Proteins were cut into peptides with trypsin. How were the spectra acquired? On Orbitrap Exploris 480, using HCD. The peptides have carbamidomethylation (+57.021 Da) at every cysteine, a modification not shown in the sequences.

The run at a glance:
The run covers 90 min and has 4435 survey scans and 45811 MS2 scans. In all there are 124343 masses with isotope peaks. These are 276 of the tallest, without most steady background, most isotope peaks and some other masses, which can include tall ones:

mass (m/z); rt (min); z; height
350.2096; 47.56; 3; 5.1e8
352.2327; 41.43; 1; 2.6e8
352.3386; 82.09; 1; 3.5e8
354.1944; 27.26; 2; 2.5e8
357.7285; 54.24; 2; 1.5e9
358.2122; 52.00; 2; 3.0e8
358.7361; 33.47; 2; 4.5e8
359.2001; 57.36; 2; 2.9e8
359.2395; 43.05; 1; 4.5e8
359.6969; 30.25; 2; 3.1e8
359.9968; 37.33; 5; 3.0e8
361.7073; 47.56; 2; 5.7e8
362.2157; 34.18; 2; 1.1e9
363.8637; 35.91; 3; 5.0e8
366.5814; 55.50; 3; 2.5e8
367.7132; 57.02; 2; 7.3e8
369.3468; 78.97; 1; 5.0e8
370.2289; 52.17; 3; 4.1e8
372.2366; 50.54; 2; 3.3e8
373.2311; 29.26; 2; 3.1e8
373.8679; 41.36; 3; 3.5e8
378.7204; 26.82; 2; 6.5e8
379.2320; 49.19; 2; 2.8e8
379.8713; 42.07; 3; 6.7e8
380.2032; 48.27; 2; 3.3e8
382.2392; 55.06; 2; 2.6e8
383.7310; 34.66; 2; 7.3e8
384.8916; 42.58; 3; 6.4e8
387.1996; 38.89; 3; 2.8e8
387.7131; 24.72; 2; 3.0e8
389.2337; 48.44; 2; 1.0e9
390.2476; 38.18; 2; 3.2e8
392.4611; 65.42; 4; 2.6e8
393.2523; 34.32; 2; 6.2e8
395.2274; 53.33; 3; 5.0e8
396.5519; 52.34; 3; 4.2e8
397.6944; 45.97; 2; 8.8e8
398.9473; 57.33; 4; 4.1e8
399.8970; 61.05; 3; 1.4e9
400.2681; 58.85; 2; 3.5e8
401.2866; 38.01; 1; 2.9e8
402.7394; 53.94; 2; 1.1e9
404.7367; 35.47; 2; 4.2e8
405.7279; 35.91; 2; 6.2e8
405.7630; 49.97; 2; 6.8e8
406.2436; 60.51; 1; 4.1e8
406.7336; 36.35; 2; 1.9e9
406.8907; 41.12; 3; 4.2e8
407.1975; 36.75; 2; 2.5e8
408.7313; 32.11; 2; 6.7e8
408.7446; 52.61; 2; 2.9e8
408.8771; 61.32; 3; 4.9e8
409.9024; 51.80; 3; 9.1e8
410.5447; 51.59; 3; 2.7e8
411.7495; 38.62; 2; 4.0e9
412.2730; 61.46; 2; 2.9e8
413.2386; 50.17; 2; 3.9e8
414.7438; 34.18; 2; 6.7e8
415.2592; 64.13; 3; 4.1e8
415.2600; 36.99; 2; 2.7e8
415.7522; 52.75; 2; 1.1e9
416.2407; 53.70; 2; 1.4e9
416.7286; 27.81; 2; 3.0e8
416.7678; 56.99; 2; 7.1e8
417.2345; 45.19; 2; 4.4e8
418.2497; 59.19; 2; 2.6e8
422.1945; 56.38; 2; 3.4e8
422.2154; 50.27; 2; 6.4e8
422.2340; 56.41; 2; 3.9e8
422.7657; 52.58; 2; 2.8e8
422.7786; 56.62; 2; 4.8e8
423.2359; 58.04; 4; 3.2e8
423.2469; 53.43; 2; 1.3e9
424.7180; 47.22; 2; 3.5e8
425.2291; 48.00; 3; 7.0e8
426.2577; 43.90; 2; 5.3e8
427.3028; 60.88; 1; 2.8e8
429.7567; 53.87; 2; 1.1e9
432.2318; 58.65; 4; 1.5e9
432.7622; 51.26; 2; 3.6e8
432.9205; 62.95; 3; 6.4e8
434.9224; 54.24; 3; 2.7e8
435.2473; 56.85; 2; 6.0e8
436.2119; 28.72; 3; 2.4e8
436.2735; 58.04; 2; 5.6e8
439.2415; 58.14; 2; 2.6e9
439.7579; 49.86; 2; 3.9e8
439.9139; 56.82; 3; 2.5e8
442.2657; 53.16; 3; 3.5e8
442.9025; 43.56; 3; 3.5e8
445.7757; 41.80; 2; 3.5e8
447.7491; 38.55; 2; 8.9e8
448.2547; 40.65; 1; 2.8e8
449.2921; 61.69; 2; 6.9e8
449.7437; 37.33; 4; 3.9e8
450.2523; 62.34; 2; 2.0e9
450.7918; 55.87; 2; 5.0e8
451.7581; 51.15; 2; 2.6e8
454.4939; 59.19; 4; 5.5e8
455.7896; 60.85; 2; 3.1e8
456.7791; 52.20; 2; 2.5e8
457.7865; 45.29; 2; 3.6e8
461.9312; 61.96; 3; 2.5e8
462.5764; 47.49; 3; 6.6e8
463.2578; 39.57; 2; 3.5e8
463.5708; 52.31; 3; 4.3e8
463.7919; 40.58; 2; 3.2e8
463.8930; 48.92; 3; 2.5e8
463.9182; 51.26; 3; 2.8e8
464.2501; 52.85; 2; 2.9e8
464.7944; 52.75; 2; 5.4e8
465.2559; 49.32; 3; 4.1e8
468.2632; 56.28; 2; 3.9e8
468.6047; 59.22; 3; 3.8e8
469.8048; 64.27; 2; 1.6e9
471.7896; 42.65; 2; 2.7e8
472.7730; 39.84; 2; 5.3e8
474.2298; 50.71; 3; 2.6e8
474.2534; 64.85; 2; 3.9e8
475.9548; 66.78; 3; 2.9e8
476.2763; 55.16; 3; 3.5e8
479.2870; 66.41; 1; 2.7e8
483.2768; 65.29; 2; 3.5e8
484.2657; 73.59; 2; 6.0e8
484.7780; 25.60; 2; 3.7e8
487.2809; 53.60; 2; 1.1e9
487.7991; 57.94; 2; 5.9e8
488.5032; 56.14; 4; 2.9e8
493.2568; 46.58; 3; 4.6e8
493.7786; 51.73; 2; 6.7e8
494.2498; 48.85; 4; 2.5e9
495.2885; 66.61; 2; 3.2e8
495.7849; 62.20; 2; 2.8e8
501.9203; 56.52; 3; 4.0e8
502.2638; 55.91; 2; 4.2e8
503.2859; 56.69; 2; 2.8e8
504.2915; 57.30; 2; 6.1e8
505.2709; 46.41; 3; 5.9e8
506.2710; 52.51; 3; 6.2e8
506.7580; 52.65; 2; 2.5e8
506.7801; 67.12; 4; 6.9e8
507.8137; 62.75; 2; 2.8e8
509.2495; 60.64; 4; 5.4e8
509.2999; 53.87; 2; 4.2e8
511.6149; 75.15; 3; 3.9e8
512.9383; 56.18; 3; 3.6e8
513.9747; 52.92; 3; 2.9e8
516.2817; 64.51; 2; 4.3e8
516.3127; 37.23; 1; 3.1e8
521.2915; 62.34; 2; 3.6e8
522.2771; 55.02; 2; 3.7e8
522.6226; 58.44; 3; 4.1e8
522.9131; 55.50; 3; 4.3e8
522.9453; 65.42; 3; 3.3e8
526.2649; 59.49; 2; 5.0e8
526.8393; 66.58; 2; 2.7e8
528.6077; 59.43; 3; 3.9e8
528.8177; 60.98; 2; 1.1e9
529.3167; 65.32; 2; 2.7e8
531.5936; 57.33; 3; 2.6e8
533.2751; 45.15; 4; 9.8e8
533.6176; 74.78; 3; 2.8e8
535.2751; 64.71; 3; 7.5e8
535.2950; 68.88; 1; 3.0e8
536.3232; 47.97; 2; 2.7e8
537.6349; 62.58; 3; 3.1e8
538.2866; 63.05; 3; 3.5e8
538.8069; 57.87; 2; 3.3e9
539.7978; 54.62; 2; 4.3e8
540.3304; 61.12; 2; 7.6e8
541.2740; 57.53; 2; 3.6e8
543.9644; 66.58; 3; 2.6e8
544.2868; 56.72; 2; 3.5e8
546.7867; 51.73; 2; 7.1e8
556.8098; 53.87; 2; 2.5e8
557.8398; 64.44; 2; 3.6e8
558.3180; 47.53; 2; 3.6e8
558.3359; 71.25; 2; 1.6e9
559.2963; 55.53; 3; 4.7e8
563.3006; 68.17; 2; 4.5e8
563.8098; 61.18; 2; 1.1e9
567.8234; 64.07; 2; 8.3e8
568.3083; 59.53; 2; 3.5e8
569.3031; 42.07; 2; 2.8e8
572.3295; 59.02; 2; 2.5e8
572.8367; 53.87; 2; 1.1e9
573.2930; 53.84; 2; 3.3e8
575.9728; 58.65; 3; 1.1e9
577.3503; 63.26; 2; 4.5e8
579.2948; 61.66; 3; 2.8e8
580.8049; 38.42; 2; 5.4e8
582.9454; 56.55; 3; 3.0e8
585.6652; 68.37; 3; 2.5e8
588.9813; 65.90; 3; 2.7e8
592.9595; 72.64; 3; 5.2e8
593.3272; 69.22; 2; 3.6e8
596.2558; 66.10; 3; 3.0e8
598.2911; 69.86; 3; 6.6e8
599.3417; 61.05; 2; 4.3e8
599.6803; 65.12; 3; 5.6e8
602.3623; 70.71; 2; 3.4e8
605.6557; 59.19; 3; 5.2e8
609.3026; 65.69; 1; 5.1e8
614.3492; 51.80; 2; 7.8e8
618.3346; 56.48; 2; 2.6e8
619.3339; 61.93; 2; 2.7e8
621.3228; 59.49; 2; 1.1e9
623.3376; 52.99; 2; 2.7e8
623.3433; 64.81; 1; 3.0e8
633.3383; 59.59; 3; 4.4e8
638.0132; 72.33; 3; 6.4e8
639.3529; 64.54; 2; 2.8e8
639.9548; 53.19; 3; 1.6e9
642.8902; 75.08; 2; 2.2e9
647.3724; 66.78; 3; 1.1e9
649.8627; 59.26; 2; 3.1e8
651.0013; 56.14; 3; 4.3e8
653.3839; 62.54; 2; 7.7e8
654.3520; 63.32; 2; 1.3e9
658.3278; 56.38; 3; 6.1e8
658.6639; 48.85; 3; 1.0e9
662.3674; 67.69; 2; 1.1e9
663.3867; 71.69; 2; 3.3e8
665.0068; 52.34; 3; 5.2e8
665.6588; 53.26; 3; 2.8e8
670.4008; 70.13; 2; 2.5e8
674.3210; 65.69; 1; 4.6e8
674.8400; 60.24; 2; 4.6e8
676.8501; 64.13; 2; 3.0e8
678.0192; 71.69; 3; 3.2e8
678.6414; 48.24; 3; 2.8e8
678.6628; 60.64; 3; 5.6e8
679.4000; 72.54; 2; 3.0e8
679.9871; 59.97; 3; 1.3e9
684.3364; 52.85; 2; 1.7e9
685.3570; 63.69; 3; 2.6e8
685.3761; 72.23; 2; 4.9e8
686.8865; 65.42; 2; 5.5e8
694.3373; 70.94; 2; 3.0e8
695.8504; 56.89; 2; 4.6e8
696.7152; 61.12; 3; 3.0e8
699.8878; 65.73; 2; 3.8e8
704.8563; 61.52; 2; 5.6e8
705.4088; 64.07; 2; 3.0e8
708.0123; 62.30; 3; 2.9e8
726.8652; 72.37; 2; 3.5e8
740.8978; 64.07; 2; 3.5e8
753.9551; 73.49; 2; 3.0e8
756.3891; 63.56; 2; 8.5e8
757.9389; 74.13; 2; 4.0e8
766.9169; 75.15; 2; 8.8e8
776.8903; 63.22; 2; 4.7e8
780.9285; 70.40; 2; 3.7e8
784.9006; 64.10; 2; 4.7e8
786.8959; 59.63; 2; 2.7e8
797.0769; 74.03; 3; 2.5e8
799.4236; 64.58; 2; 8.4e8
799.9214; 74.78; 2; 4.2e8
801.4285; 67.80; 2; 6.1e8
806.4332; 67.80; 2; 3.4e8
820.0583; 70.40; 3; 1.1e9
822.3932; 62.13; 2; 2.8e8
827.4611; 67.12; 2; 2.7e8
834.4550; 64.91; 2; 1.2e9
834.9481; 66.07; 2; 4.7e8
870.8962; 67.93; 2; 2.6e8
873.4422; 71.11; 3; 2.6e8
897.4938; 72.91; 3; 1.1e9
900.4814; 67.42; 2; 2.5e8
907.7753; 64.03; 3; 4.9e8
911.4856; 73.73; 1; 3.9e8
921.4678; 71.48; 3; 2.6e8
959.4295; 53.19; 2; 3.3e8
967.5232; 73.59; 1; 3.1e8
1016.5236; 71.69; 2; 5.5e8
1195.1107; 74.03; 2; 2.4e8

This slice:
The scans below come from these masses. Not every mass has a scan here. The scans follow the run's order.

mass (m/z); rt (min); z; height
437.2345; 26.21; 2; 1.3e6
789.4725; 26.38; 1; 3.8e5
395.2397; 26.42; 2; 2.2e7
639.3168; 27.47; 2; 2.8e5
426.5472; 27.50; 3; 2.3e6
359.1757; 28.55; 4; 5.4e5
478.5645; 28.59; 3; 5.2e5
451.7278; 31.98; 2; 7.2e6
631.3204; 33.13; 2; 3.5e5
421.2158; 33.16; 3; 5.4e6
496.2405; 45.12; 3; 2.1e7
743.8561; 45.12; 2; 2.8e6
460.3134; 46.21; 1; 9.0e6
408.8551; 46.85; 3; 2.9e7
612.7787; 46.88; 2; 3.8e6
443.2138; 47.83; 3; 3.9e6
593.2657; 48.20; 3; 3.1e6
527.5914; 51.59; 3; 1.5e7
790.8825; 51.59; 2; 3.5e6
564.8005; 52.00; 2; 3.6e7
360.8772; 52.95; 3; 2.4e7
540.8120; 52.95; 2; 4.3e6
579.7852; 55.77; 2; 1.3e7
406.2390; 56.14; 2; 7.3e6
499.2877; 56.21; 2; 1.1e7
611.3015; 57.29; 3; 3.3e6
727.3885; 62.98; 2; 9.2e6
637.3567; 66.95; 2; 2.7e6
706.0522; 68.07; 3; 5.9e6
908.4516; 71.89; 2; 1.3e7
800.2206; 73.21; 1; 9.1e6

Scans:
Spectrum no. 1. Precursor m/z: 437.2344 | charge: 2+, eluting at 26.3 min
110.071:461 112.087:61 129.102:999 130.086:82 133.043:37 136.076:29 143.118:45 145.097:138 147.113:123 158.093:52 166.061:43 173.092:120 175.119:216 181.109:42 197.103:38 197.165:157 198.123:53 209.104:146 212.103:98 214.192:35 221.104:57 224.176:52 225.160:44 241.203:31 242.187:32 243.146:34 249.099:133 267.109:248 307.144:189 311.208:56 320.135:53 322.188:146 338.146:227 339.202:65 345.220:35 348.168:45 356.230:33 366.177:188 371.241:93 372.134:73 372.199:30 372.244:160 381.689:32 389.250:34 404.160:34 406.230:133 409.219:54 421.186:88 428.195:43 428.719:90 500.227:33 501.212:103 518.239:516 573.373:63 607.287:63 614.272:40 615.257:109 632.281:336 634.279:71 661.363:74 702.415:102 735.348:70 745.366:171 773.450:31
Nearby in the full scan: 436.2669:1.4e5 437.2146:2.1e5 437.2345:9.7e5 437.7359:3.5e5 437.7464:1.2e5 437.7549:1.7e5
Fragment assignments: y1 +K (147.113), y2 +C (307.144), y3 +N (421.186), y4 +P (518.239), y5 +N (632.281), y6 +I (745.366), b2 +KI (242.187), b3 +N (356.230), y1-H2O (129.102), y1-NH3 (130.086), y3-NH3 (404.160), y4-H2O (500.227), y4-NH3 (501.212), y5-NH3 (615.257), b2-H2O (224.176), b2-NH3 (225.160), b3-NH3 (339.202), a2 (214.192), parent-NH3²⁺ (428.719), int(PNC) (372.134), imm(C(cam)) (133.043)
Call: KINPNCK
Probability correct: 0.99

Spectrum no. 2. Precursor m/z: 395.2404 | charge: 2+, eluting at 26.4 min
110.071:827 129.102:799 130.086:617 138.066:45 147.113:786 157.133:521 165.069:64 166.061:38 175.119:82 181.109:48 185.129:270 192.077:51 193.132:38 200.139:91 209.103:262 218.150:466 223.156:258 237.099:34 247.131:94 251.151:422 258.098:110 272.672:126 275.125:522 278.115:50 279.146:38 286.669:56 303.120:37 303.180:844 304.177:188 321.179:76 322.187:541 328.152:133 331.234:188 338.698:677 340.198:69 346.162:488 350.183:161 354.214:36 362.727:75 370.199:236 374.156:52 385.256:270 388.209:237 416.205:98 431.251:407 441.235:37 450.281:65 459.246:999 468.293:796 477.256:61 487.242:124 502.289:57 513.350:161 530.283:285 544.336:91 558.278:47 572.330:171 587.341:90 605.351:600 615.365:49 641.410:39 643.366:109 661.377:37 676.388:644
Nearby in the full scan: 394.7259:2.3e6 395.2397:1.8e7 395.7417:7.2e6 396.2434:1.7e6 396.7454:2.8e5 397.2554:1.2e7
Fragment assignments: y1 +K (147.113), y2 +A (218.150), y3 +I (331.234), y4 +H (468.293), y5 +H (605.351), y5²⁺ (303.180), y6 +A (676.388), y6²⁺ (338.698), b2 +IA (185.129), b3 +H (322.187), b4 +H (459.246), b5 +I (572.330), b5²⁺ (286.669), b6 +A (643.366), y1-H2O (129.102), y1-NH3 (130.086), y2-H2O (200.139), y4-H2O (450.281), b3-H2O (304.177), b4-H2O (441.235), a2 (157.133), a4 (431.251), a5 (544.336), int(AH-CO) (181.109), int(AH) (209.103), int(HI-CO) (223.156), int(HH-CO) (247.131), int(HI) (251.151), int(HH) (275.125), int(AHH) (346.162), int(HHI) (388.209), imm(H) (110.071)
Call: IAHHIAK
Probability correct: 0.99

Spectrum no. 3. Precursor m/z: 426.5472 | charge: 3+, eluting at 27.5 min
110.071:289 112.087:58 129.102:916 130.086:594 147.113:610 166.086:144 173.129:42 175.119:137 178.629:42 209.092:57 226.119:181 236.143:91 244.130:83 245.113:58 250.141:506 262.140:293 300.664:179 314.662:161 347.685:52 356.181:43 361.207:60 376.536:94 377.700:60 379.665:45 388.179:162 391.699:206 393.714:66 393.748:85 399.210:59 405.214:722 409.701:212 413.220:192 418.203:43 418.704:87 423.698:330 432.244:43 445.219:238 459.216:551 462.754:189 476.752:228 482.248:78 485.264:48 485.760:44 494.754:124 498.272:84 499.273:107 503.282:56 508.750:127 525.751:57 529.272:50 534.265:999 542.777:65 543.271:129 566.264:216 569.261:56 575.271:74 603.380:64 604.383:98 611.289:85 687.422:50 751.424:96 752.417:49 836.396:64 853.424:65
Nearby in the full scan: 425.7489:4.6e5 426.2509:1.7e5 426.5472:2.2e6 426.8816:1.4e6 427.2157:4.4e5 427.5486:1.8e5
Fragment assignments: y1 +K (147.113), y2 +D (262.140), y3 +V (361.207), y4 +A (432.244), y5 +A (503.282), b4 (499.273), b4²⁺ (250.141), b5²⁺ +E (314.662), b6²⁺ +M(+15.99) (388.179), b7²⁺ +A (423.698), b8²⁺ +A (459.216), b9²⁺ +V (508.750), b10²⁺ +D (566.264), y1-H2O (129.102), y1-NH3 (130.086), y2-H2O (244.130), y2-NH3 (245.113), b4-NH3 (482.248), b5-NH3 (611.289), b6-NH3²⁺ (379.665), b8-CH4SO (853.424), parent-CH4SO³⁺ (405.214), imm(R-NH3) (112.087)
Call: RRADEM(+15.99)AAVDK
Probability correct: 0.99

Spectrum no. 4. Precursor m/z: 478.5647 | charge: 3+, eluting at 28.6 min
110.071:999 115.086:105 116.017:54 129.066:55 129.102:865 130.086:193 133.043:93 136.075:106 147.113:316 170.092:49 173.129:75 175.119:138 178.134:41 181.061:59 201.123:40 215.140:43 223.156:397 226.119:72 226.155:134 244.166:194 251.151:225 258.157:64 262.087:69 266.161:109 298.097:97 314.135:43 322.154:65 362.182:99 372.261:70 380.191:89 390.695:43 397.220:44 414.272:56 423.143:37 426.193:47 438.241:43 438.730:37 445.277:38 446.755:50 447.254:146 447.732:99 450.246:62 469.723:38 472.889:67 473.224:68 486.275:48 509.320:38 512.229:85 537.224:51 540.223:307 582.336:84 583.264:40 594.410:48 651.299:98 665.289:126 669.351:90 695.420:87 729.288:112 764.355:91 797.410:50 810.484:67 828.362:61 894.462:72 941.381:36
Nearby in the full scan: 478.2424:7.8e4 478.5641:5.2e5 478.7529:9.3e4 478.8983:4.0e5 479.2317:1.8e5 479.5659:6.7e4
Fragment assignments: y1 +K (147.113), y2 +P (244.166), y3 +K (372.261), y4 +H (509.320), y5 +C (669.351), y6 +Q (797.410), y7 +P (894.462), y7²⁺ (447.732), b2 +HI (251.151), b3 +E (380.191), b4 +C (540.223), y1-H2O (129.102), y1-NH3 (130.086), y2-H2O (226.155), y6-NH3²⁺ (390.695), y9-H2O²⁺ (583.264), b3-H2O (362.182), a2 (223.156), a4 (512.229), parent-NH3³⁺ (472.889), int(PQ) (226.119), int(HK) (266.161), int(CH) (298.097), int(CHK) (426.193), int(PQCHK) (651.299), imm(H) (110.071), imm(C(cam)) (133.043), parent-NH3³⁺ isotope (473.224)
Call: HIECPQCHKPK
Probability correct: 0.99

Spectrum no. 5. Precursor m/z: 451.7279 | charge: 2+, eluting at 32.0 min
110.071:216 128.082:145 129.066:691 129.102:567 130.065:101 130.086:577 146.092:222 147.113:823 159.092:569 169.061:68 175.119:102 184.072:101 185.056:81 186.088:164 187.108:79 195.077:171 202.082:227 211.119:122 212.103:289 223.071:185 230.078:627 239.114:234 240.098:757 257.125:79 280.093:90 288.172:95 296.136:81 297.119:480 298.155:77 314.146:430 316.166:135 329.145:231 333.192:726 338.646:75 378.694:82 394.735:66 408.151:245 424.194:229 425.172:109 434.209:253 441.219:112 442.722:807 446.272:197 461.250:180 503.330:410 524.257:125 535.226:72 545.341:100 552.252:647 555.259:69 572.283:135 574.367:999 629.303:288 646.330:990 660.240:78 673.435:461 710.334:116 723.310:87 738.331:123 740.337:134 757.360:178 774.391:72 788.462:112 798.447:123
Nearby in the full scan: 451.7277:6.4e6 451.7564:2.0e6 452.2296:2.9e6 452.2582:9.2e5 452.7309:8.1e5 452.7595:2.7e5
Fragment assignments: y1 +K (147.113), y2 +W (333.192), y3 +Q (461.250), y5 +GQ (646.330), y6 +Q (774.391), b2 +QQ (257.125), b3 +G (314.146), y1-H2O (129.102), y1-NH3 (130.086), y2-NH3 (316.166), y4-NH3 (572.283), y5-NH3 (629.303), y6-NH3 (757.360), b2-H2O (239.114), b2-NH3 (240.098), b3-H2O (296.136), b3-NH3 (297.119), b4-H2O (424.194), b5-H2O (552.252), b6-H2O (738.331), parent-H2O²⁺ (442.722), int(QG) (186.088), imm(W) (159.092)
Call: QQGQQWK
Probability correct: 0.99

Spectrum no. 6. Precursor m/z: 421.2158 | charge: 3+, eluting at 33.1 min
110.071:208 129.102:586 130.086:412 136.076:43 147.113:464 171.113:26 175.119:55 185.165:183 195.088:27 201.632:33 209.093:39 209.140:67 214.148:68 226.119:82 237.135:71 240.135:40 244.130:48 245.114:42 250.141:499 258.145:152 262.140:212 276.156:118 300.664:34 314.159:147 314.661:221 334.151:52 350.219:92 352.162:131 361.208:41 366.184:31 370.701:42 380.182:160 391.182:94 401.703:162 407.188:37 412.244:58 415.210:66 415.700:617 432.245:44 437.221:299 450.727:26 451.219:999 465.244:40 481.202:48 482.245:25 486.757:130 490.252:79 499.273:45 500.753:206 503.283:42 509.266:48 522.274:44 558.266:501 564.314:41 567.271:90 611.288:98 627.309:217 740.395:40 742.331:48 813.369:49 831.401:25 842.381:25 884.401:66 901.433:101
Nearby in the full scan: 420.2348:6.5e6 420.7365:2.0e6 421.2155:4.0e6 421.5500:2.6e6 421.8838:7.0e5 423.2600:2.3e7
Relative to scan 3, this peptide measures about 15.99 Da lighter. Shared peaks include scan 3's b4, b4²⁺, b5²⁺, y1, y2, y3, y4 and y5. Shifted by that mass, divided by the ion's charge: scan 3's b6²⁺ to 380.182, b7²⁺ to 415.700, b8²⁺ to 451.219, b9²⁺ to 500.753, b10²⁺ to 558.266.
Fragment assignments: y1 +K (147.113), y2 +D (262.140), y3 +V (361.208), y4 +A (432.245), y5 +A (503.283), b4 (499.273), b4²⁺ (250.141), b5²⁺ +E (314.661), b6²⁺ +M (380.182), b7²⁺ +A (415.700), b8 +A (901.433), b8²⁺ (451.219), b9²⁺ +V (500.753), b10²⁺ +D (558.266), y1-H2O (129.102), y1-NH3 (130.086), y2-H2O (244.130), y2-NH3 (245.114), b4-NH3 (482.245), b5-NH3 (611.288), b6-NH3 (742.331), b7-NH3 (813.369), b7-NH3²⁺ (407.188), b8-NH3 (884.401), parent-H2O³⁺ (415.210), int(AV) (171.113)
Call: RRADEMAAVDK
Probability correct: 0.99

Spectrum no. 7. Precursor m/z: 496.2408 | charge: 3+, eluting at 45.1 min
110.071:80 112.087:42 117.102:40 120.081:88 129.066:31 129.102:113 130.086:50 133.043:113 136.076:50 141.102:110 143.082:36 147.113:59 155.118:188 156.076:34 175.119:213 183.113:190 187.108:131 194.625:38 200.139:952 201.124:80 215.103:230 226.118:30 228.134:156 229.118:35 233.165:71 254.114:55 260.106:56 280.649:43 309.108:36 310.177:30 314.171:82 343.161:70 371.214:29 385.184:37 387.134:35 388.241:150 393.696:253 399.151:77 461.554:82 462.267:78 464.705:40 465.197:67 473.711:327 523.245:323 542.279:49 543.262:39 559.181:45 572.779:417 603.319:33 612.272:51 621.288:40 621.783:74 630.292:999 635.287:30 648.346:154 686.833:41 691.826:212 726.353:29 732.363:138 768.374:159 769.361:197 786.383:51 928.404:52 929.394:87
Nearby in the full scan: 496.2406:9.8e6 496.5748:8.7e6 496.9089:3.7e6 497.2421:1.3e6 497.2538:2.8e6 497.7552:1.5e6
Fragment assignments: y1 +R (175.119), y3 +GR (388.241), y3²⁺ (194.625), y5²⁺ +GD (280.649), y7 +PE (786.383), y7²⁺ (393.696), y8²⁺ +C (473.711), y9²⁺ +V (523.245), y10²⁺ +V (572.779), y11²⁺ +D (630.292), y12²⁺ +I (686.833), b2 +NI (228.134), b3 +D (343.161), y3-NH3 (371.214), y5-H2O (542.279), y5-NH3 (543.262), y7-H2O (768.374), y7-NH3 (769.361), y7-NH3²⁺ (385.184), y8-H2O (928.404), y8-NH3 (929.394), y8-H2O²⁺ (464.705), y8-NH3²⁺ (465.197), y11-H2O²⁺ (621.288), y11-NH3²⁺ (621.783), a2 (200.139), int(DV-CO) (187.108), int(ID-CO) (201.124), int(DV) (215.103), int(ID) (229.118), int(VC) (260.106), int(DVV) (314.171), int(CPE) (387.134), int(PEGD) (399.151), int(PEGDGR) (612.272), imm(R-NH3) (112.087), imm(C(cam)) (133.043)
Call: NIDVVCPEGDGRR
Probability correct: 0.99

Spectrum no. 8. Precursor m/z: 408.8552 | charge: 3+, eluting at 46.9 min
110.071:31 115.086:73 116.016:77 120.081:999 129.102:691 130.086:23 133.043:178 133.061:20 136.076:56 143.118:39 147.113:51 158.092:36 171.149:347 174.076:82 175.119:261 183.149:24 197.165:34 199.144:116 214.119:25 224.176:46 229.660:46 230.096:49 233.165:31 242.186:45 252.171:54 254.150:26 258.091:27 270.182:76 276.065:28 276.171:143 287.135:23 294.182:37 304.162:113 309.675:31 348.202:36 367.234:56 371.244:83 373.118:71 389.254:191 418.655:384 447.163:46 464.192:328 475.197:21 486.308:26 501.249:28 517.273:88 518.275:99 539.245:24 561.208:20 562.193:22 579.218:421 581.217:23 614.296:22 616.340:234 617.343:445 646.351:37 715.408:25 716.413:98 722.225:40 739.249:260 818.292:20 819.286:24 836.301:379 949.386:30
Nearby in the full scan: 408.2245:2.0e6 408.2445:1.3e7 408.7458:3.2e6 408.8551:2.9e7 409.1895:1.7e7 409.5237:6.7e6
Fragment assignments: y1 +R (175.119), y2 +E (304.162), y3 +C (464.192), y4 +D (579.218), y5 +C (739.249), y6 +P (836.301), y6²⁺ (418.655), y7 +L (949.386), y7²⁺ (475.197), y8²⁺ +K (539.245), b2 +FK (276.171), b3 +L (389.254), b4 +P (486.308), y1-NH3 (158.092), y2-NH3 (287.135), y3-NH3 (447.163), y4-H2O (561.208), y4-NH3 (562.193), y5-NH3 (722.225), y6-H2O (818.292), b3-H2O (371.244), int(PC-CO) (230.096), int(KL) (242.186), int(PC) (258.091), int(CD) (276.065), int(PCD) (373.118), imm(F) (120.081), imm(C(cam)) (133.043)
Call: FKLPCDCER
Probability correct: 0.99

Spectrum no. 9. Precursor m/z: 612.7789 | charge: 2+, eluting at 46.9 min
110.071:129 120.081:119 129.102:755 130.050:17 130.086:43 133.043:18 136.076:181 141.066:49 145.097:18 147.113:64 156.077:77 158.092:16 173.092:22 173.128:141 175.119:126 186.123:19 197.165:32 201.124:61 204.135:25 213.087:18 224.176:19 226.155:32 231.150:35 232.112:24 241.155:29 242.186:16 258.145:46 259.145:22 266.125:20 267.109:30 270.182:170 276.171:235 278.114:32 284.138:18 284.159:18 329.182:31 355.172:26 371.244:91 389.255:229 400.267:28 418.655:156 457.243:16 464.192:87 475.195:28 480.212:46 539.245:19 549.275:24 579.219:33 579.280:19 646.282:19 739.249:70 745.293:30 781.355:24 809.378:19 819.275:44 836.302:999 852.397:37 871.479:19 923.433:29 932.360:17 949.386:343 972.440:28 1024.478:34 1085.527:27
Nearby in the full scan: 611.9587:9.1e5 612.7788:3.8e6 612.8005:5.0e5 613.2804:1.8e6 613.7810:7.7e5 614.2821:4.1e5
The same neutral mass as scan 8, at another charge and at about the same time. Recurring here: that scan's y3, y4, y5, y6, y6²⁺, y7, y7²⁺ and y8²⁺.
Fragment assignments: y1 +R (175.119), y3 +CE (464.192), y4 +D (579.219), y5 +C (739.249), y6 +P (836.302), y6²⁺ (418.655), y7 +L (949.386), y7²⁺ (475.195), y8²⁺ +K (539.245), b2 +FK (276.171), b3 +L (389.255), y1-NH3 (158.092), y6-NH3 (819.275), y7-NH3 (932.360), b2-NH3 (259.145), b3-H2O (371.244), int(KL) (242.186), imm(F) (120.081), imm(C(cam)) (133.043)
Call: FKLPCDCER
Probability correct: 0.99

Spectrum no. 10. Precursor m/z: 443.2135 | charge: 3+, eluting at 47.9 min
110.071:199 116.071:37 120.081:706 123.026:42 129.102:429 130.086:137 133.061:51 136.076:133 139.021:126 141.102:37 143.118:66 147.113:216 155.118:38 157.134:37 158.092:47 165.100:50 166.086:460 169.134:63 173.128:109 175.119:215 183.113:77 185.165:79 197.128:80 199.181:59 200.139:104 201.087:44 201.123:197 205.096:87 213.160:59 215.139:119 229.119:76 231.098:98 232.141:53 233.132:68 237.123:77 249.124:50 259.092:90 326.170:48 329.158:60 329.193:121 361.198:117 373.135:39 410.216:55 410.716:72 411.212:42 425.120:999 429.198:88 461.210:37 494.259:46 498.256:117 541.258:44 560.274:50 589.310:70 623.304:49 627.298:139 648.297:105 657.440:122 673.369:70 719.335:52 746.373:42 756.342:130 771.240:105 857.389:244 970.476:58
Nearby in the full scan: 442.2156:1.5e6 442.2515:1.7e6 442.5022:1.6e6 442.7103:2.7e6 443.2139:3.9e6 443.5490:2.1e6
Fragment assignments: y1 +R (175.119), y2 +W (361.198), y3 +H (498.256), y4 +E (627.298), y5 +E (756.342), y6 +T (857.389), y6²⁺ (429.198), y7 +L (970.476), b2 +VE (229.119), y1-NH3 (158.092), y8-H2O²⁺ (541.258), a2 (201.123), imm(H) (110.071)
Call: VEELTEEHWR
Probability correct: 0.99

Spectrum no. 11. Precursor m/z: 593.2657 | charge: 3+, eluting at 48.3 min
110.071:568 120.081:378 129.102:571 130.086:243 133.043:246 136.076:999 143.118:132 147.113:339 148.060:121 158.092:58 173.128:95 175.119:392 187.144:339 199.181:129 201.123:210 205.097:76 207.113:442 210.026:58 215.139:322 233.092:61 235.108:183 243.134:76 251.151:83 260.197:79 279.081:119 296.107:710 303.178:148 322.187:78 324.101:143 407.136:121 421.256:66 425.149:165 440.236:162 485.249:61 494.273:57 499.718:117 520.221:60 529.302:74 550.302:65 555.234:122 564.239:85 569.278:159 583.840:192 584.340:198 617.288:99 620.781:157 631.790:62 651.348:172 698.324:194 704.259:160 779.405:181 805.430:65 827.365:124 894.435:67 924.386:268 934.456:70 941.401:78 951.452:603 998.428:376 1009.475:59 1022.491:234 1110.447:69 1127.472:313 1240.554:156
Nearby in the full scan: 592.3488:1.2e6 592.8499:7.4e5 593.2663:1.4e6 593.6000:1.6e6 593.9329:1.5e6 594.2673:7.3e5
Fragment assignments: y1 +R (175.119), y2 +Q (303.178), y3 +H (440.236), y4 +E (569.278), y5 +E (698.324), y6 +E (827.365), y7 +N (941.401), y8 +G (998.428), y8²⁺ (499.718), y9 +E (1127.472), y9²⁺ (564.239), y10 +L (1240.554), y10²⁺ (620.781), b2 +CY (324.101), b3 +T (425.149), y1-NH3 (158.092), y7-NH3 (924.386), y9-NH3 (1110.447), y9-H2O²⁺ (555.234), b3-H2O (407.136), b4-H2O (520.221), a1 (133.043), a2 (296.107), int(TL-CO) (187.144), int(TL) (215.139), int(LE) (243.134), imm(H) (110.071), imm(Y) (136.076)
Call: CYTLLEGNEEEHQR
Probability correct: 0.99
Probable co-eluting peptide: YAGDQTEVFR (2+, m/z 593.28): b2 (235.108), y2 (322.187), y3 (421.256), y4 (550.302), y5 (651.348), y6 (779.405), y7 (894.435), y8 (951.452), y9 (1022.491)

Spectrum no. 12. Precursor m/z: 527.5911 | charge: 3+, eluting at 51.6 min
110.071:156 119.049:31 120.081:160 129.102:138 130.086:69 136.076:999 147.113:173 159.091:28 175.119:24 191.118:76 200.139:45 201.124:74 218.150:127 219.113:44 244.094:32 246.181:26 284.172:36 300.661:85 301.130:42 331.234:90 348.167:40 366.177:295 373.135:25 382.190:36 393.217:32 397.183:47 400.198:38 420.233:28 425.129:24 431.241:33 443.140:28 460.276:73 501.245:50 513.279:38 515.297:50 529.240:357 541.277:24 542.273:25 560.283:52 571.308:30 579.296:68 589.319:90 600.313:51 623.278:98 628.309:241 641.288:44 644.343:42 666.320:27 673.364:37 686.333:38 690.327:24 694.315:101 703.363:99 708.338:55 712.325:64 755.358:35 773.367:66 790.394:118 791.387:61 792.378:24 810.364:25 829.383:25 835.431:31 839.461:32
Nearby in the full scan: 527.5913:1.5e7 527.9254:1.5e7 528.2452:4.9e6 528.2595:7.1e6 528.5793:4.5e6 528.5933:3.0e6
Fragment assignments: y1 +K (147.113), y2 +A (218.150), y3 +L (331.234), y4 +E (460.276), y5 +E (589.319), y6 +N (703.363), y7 +S (790.394), b3 +DIH (366.177), b4 +Y (529.240), b5 +V (628.309), y1-H2O (129.102), y1-NH3 (130.086), y2-H2O (200.139), y5-H2O (571.308), y6-NH3 (686.333), b3-H2O (348.167), b6-H2O (773.367), a2 (201.124), a4 (501.245), a5 (600.313), int(NE) (244.094), int(HY) (301.130), int(NEE) (373.135), int(HYV) (400.198), int(IHYV) (513.279), imm(H) (110.071), imm(Y) (136.076)
Call: DIHYVYSNEELAK
Probability correct: 0.99
Probable co-eluting peptide: EERPEAYEWM(+15.99)VK (3+, m/z 528.24): y2 (246.181), y3 (393.217), y4 (579.296), b5 (641.288), y5 (708.338), b6 (712.325)

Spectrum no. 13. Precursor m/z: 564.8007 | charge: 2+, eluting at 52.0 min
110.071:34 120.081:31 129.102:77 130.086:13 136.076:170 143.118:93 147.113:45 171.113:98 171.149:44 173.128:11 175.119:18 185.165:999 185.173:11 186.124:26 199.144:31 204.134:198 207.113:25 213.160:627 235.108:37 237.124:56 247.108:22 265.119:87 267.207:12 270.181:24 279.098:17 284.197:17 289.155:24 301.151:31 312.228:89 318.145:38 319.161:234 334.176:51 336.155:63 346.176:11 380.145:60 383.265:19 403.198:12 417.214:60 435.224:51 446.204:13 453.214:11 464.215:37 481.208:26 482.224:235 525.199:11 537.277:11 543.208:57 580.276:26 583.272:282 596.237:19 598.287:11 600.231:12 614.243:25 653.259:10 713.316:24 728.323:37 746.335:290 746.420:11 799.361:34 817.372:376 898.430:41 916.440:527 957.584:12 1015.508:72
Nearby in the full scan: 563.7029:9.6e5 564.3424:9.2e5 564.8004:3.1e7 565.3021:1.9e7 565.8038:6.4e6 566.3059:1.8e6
Fragment assignments: y1 +K (147.113), y2 +G (204.134), y3 +D (319.161), y4 +Y (482.224), y5 +T (583.272), y6 +Y (746.335), y7 +A (817.372), y8 +V (916.440), y9 +V (1015.508), b2 +IV (213.160), b3 +V (312.228), b4 +A (383.265), y1-H2O (129.102), y1-NH3 (130.086), y2-H2O (186.124), y3-H2O (301.151), y4-H2O (464.215), y6-H2O (728.323), y7-H2O (799.361), y8-H2O (898.430), a2 (185.165), int(VA-CO) (143.118), int(VA) (171.113), int(VV-CO) (171.149), int(VV) (199.144), int(AY-CO) (207.113), int(AY) (235.108), int(YT-CO) (237.124), int(YT-H2O) (247.108), int(YT) (265.119), int(VVA) (270.181), int(YD) (279.098), int(AYT-H2O) (318.145), int(VAY) (334.176), int(AYT) (336.155), int(TYD) (380.145), int(VAYT) (435.224), int(YTYD) (543.208), imm(Y) (136.076)
Call: IVVAYTYDGK
Probability correct: 0.99

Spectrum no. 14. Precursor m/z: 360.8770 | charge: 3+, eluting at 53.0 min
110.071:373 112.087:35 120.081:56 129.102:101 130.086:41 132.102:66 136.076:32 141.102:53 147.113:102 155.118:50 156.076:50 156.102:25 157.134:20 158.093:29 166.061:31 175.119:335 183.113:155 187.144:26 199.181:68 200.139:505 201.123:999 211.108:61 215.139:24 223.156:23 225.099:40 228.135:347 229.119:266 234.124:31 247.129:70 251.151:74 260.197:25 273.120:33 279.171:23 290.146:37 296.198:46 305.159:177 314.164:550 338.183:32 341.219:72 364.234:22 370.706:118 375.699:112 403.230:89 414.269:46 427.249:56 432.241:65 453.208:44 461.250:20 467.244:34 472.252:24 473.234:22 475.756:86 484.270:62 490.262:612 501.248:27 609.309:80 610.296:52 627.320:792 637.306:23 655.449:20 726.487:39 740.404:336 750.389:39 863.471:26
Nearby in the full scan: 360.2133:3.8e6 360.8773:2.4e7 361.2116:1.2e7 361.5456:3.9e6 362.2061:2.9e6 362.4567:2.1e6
Fragment assignments: y1 +R (175.119), y2 +D (290.146), y3 +L (403.230), y4 +S (490.262), y5 +H (627.320), y5²⁺ (314.164), y6 +I (740.404), y6²⁺ (370.706), y7²⁺ +L (427.249), y8²⁺ +N (484.270), b2 +IN (228.135), b3 +L (341.219), y1-NH3 (158.093), y2-NH3 (273.120), y4-H2O (472.252), y4-NH3 (473.234), y5-H2O (609.309), y5-NH3 (610.296), y5-H2O²⁺ (305.159), y8-NH3²⁺ (475.756), b2-NH3 (211.108), a2 (200.139), int(SL-H2O) (183.113), int(SL) (201.123), int(IH-CO) (223.156), int(HS) (225.099), int(LD) (229.119), int(IH) (251.151), int(IHS) (338.183), int(LIH) (364.234), int(HSLD) (453.208), imm(H) (110.071), imm(R-NH3) (112.087)
Call: INLIHSLDR
Probability correct: 0.99

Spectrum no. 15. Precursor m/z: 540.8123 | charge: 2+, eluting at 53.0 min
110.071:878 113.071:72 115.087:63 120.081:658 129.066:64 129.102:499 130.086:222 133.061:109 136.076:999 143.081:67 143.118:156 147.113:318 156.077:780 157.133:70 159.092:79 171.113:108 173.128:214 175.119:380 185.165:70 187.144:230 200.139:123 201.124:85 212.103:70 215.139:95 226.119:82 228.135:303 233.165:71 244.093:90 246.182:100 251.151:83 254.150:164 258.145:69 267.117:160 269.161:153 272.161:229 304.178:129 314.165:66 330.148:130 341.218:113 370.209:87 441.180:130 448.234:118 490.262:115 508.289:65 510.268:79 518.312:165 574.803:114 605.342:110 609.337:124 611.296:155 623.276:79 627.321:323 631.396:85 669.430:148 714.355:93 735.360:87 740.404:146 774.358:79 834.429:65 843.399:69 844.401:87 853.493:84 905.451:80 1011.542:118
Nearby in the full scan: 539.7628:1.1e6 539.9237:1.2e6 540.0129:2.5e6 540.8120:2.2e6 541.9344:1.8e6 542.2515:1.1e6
Same neutral mass as scan 14, at another charge and at about the same time. The peaks in common include that scan's b2, b3, y1, y4, y5, y5²⁺ and y6.
Fragment assignments: y1 +R (175.119), y4 +SLD (490.262), y5 +H (627.321), y5²⁺ (314.165), y6 +I (740.404), y7 +L (853.493), b2 +IN (228.135), b3 +L (341.218), a2 (200.139), imm(H) (110.071)
Call: INLIHSLDR
Probability correct: 0.98
Probable co-eluting peptide: RFPPSEEYYLCR (3+, m/z 539.59): b2 (304.178), y3 (448.234), y4 (611.296), b6 (714.355), y5 (774.358), b7 (843.399)

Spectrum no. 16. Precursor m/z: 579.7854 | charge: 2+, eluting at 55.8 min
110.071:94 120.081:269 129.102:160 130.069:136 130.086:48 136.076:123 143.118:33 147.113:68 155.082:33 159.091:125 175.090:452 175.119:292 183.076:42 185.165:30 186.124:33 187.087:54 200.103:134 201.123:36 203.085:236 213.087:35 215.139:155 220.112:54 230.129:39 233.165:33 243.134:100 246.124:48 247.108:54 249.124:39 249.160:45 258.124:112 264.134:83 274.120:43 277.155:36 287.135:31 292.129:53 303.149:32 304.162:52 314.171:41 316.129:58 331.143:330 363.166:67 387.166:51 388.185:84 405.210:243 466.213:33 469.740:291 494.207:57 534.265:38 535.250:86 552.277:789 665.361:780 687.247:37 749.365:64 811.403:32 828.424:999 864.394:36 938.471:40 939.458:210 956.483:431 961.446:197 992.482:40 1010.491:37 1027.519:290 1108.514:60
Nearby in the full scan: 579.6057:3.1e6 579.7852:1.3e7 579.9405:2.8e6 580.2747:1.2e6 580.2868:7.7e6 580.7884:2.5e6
Fragment assignments: y1 +R (175.119), y2 +E (304.162), y3 +T (405.210), y4 +F (552.277), y5 +I (665.361), y6 +Y (828.424), y7 +Q (956.483), y8 +A (1027.519), b2 +MA (203.085), b3 +Q (331.143), b4 +Y (494.207), y2-NH3 (287.135), y3-NH3 (388.185), y4-H2O (534.265), y4-NH3 (535.250), y6-NH3 (811.403), y7-H2O (938.471), y7-NH3 (939.458), y7-H2O²⁺ (469.740), y8-NH3 (1010.491), a2 (175.090), a3 (303.149), a4 (466.213), int(AQ) (200.103), int(FT) (249.124), int(YI-CO) (249.160), int(QY-CO) (264.134), int(YI) (277.155), int(QY) (292.129), int(AQY) (363.166), imm(F) (120.081), imm(Y) (136.076)
Call: MAQYIFTER
Probability correct: 0.99

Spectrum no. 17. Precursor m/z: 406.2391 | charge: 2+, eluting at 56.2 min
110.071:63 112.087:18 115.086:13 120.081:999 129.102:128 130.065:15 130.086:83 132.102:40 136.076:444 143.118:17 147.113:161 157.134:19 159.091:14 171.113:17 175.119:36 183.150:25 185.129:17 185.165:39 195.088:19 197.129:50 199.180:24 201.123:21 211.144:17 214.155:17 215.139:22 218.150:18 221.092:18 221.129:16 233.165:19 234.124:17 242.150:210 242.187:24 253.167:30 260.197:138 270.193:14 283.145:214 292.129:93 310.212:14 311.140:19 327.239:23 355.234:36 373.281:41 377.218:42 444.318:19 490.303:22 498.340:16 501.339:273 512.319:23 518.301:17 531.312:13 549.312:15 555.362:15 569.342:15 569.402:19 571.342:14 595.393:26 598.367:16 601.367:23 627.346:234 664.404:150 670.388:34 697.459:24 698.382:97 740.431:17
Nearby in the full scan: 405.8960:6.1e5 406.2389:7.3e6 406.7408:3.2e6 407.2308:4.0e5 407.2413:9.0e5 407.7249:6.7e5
Fragment assignments: y1 +K (147.113), y2 +L (260.197), y3 +L (373.281), y4 +A (444.318), y5 +G (501.339), y6 +Y (664.404), b2 +FY (311.140), y1-H2O (129.102), y1-NH3 (130.086), y2-H2O (242.187), a2 (283.145), int(AL-CO) (157.134), int(AL) (185.129), int(YG) (221.092), int(GAL) (242.150), int(YGA) (292.129), int(GALL) (355.234), imm(F) (120.081), imm(Y) (136.076)
Call: FYGALLK
Probability correct: 0.99

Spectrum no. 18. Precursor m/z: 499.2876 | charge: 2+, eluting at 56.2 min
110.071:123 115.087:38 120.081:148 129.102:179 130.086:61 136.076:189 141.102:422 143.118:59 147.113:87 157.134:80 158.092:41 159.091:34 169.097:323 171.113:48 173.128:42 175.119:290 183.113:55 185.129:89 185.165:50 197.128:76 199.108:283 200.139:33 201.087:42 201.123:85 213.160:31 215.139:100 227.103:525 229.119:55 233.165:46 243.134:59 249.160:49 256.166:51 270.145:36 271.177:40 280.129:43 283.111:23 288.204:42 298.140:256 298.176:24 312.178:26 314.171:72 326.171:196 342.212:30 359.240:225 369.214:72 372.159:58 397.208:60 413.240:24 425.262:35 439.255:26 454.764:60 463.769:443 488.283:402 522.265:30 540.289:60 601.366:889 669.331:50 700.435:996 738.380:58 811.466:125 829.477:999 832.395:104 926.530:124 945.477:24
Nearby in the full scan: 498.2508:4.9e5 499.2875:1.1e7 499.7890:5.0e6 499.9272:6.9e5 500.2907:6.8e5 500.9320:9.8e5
Fragment assignments: y1 +R (175.119), y2 +I (288.204), y3 +A (359.240), y4 +E (488.283), y8 (926.530), y8²⁺ (463.769), b2 +AL (185.129), b3 +E (314.171), b4 +V (413.240), y1-NH3 (158.092), y2-NH3 (271.177), y3-NH3 (342.212), y8-H2O²⁺ (454.764), a2 (157.134), int(PEA-H2O) (280.129), int(PEA) (298.140), int(EVP) (326.171), int(VPEA) (397.208), int(LEVP) (439.255)
Call: ALEVPEAIR
Probability correct: 0.95

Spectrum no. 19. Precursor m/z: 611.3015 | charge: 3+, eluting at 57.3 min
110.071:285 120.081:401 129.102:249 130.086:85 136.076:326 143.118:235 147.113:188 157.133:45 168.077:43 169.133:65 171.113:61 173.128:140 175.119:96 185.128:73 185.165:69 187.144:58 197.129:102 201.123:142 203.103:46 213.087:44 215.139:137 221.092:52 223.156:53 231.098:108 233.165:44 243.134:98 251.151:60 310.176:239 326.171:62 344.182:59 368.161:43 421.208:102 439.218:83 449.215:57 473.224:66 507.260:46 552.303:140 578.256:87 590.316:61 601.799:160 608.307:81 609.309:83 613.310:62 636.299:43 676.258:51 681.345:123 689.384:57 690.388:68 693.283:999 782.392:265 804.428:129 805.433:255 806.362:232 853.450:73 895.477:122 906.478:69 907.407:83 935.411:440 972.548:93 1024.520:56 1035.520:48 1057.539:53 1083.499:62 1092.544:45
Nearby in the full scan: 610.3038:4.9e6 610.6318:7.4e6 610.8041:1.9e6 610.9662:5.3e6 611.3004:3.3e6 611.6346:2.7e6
Fragment assignments: y1 +K (147.113), y2 +Y (310.176), y3 +E (439.218), y4 +I (552.303), y5 +E (681.345), y6 +T (782.392), y7 +L (895.477), y8 +E (1024.520), b3 +RYE (449.215), b4 +E (578.256), b5 +D (693.283), b6 +I (806.362), b7 +E (935.411), y1-H2O (129.102), y1-NH3 (130.086), y3-H2O (421.208), b5-NH3 (676.258), int(LT-CO) (187.144), int(LT-H2O) (197.129), int(TE-CO) (203.103), int(TE-H2O) (213.087), int(LT) (215.139), int(TE) (231.098), int(IE) (243.134), int(ELT-H2O) (326.171), int(ELT) (344.182), int(ELTE) (473.224), imm(Y) (136.076)
Call: RYEEDIELTEIEYK at M+2
Probability correct: 0.99

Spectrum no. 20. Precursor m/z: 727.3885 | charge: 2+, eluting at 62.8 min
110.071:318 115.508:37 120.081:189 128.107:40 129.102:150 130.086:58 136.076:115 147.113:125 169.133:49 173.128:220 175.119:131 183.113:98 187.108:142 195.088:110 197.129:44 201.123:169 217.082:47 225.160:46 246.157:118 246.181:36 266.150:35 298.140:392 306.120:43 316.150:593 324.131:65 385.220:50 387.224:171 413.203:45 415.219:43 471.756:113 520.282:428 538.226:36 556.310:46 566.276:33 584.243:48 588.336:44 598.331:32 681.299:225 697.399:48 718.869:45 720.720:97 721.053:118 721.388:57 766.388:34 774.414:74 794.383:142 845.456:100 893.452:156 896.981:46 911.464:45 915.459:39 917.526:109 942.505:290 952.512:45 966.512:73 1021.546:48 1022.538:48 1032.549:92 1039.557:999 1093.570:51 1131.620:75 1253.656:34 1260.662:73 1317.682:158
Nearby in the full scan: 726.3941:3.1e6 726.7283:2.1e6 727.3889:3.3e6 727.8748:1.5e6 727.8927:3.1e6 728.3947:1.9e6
Fragment assignments: y1 +K (147.113), y2 +V (246.181), y5 +NDI (588.336), y6 +W (774.414), y7 +A (845.456), y8 +P (942.505), y8²⁺ (471.756), y9 +P (1039.557), y9²⁺ (520.282), y11 +DV (1253.656), b2 +VT (201.123), b3 +D (316.150), b4 +V (415.219), y1-H2O (129.102), y1-NH3 (130.086), y9-H2O (1021.546), y9-NH3 (1022.538), b2-H2O (183.113), b3-H2O (298.140), a2 (173.128), a4 (387.224), parent-NH3²⁺ (718.869), int(VP-CO) (169.133), int(VP) (197.129), int(TD) (217.082), int(PPA) (266.150), int(TDVP) (413.203), int(PPAWN) (566.276), int(PAWND) (584.243), int(PPAWND) (681.299)
Call: VTDVPPAWNDIVK
Probability correct: 0.99

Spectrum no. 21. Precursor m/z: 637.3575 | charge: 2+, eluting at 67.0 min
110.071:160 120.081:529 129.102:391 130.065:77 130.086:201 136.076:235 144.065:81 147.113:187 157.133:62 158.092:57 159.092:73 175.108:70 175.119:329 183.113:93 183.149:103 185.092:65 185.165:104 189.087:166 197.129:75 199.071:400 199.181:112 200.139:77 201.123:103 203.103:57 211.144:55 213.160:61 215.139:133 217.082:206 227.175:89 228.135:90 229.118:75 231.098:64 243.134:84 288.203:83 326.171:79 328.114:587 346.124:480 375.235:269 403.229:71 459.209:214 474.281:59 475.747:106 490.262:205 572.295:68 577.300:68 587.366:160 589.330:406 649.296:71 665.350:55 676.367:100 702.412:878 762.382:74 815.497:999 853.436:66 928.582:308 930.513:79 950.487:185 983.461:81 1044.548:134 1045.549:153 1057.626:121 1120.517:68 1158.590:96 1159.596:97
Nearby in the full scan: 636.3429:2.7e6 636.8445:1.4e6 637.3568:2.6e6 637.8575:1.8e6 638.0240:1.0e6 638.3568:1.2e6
Fragment assignments: y1 +R (175.119), y2 +L (288.203), y3 +S (375.235), y4 +D (490.262), y5 +V (589.330), y6 +L (702.412), y7 +I (815.497), y8 +I (928.582), y9 +E (1057.626), b2 +DT (217.082), b3 +E (346.124), b4 +I (459.209), b5 +I (572.295), y1-NH3 (158.092), b2-H2O (199.071), b3-H2O (328.114), a2 (189.087), int(SL-H2O) (183.113), int(LV-CO) (185.165), int(II-CO) (199.181), int(SL) (201.123), int(TE-CO) (203.103), int(LV) (213.160), int(EI-CO) (215.139), int(II) (227.175), int(TE) (231.098), int(EI) (243.134)
Call: DTEIILVDSLR
Probability correct: 0.90

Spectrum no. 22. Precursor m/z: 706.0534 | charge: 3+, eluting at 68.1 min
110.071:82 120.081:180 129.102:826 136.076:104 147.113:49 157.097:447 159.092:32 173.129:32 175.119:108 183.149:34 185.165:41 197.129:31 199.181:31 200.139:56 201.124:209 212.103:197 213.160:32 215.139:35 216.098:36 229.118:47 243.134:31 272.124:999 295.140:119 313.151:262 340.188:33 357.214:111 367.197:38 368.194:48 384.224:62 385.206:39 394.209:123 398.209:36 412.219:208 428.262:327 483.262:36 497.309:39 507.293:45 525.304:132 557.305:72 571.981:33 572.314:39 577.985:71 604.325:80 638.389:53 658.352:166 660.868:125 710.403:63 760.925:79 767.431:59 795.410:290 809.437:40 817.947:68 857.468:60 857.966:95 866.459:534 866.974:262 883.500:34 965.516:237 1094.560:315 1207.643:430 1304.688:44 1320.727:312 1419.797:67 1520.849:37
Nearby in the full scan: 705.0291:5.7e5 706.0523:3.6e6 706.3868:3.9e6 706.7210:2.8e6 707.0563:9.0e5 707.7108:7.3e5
Fragment assignments: y1 +R (175.119), y4 +PGV (428.262), y5 +E (557.305), y6 +T (658.352), y7 +H (795.410), y7²⁺ (398.209), y9 +VA (965.516), y9²⁺ (483.262), y10 +E (1094.560), y11 +L (1207.643), y11²⁺ (604.325), y12 +I (1320.727), y12²⁺ (660.868), y13 +V (1419.797), y13²⁺ (710.403), y14 +T (1520.849), y14²⁺ (760.925), y15²⁺ +N (817.947), b2 +GV (157.097), b3 +D (272.124), b4 +L (385.206), y15-NH3²⁺ (809.437), y16-H2O²⁺ (857.468), y16-NH3²⁺ (857.966), b4-H2O (367.197), a2 (129.102), a4 (357.214), int(TV-CO) (173.129), int(VI-CO) (185.165), int(TV) (201.124), int(PN) (212.103), int(VI) (213.160), int(LE-CO) (215.139), int(NT) (216.098), int(DL) (229.118), int(LE) (243.134), int(PNT-H2O) (295.140), int(PNT) (313.151), int(PNTV) (412.219), int(PNTVI) (525.304), int(PNTVIL) (638.389), imm(H) (110.071)
Call: GVDLPNTVILEVAHTEPGVR
Probability correct: 0.99

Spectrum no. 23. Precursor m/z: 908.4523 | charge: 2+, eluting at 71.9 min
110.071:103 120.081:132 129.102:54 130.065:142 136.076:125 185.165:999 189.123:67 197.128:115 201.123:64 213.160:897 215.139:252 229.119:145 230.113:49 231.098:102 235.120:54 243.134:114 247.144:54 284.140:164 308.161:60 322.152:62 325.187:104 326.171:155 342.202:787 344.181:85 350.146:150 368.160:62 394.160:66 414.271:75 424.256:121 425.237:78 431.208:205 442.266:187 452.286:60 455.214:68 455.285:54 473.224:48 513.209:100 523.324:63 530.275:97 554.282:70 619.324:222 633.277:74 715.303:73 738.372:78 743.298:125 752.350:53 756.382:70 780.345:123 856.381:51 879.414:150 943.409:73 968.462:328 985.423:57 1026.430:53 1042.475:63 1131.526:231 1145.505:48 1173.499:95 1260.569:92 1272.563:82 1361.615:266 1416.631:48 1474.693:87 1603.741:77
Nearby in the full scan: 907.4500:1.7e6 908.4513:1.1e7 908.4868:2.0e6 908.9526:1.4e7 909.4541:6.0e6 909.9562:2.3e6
Fragment assignments: y2 +VA (189.123), y5 +PWF (619.324), y6 +H (756.382), y8 +PD (968.462), y9 +Y (1131.526), y10 +E (1260.569), y11 +T (1361.615), y12 +I (1474.693), y13 +E (1603.741), b2 +LV (213.160), b3 +E (342.202), b4 +I (455.285), a2 (185.165), int(IT-H2O) (197.128), int(VE-CO) (201.123), int(IT) (215.139), int(VE) (229.119), int(TE) (231.098), int(HP) (235.120), int(EI) (243.134), int(FV) (247.144), int(PW) (284.140), int(EIT-H2O) (326.171), int(EIT) (344.181), int(PDH) (350.146), int(TEY) (394.160), int(PWF) (431.208), int(EITE) (473.224), int(YPDH) (513.209), int(PWFV) (530.275), int(PDHPW) (633.277), int(PDHPWF) (780.345), imm(H) (110.071), imm(F) (120.081), imm(Y) (136.076)
Call: LVEITEYPDHPWFVA
Probability correct: 0.99

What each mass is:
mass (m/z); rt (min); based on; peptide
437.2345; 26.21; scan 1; KINPNCK
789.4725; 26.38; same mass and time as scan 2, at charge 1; IAHHIAK
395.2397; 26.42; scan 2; IAHHIAK
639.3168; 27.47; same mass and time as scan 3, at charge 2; RRADEM(+15.99)AAVDK
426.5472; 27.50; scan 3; RRADEM(+15.99)AAVDK
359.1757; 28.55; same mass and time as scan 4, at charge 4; HIECPQCHKPK
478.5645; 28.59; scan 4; HIECPQCHKPK
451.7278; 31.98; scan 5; QQGQQWK
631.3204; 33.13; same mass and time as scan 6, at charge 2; RRADEMAAVDK
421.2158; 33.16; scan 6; RRADEMAAVDK
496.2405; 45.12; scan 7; NIDVVCPEGDGRR
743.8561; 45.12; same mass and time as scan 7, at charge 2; NIDVVCPEGDGRR
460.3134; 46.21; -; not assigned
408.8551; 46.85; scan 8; FKLPCDCER
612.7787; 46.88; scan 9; FKLPCDCER
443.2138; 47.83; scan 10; VEELTEEHWR
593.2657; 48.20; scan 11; CYTLLEGNEEEHQR
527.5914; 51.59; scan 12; DIHYVYSNEELAK
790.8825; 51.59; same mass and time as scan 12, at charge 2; DIHYVYSNEELAK
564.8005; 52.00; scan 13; IVVAYTYDGK
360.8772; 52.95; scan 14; INLIHSLDR
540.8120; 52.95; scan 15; INLIHSLDR
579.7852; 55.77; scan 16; MAQYIFTER
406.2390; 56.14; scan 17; FYGALLK
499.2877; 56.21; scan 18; ALEVPEAIR
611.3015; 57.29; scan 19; RYEEDIELTEIEYK at M+2
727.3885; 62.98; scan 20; VTDVPPAWNDIVK
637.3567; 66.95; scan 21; DTEIILVDSLR
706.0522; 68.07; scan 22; GVDLPNTVILEVAHTEPGVR
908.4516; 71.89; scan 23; LVEITEYPDHPWFVA
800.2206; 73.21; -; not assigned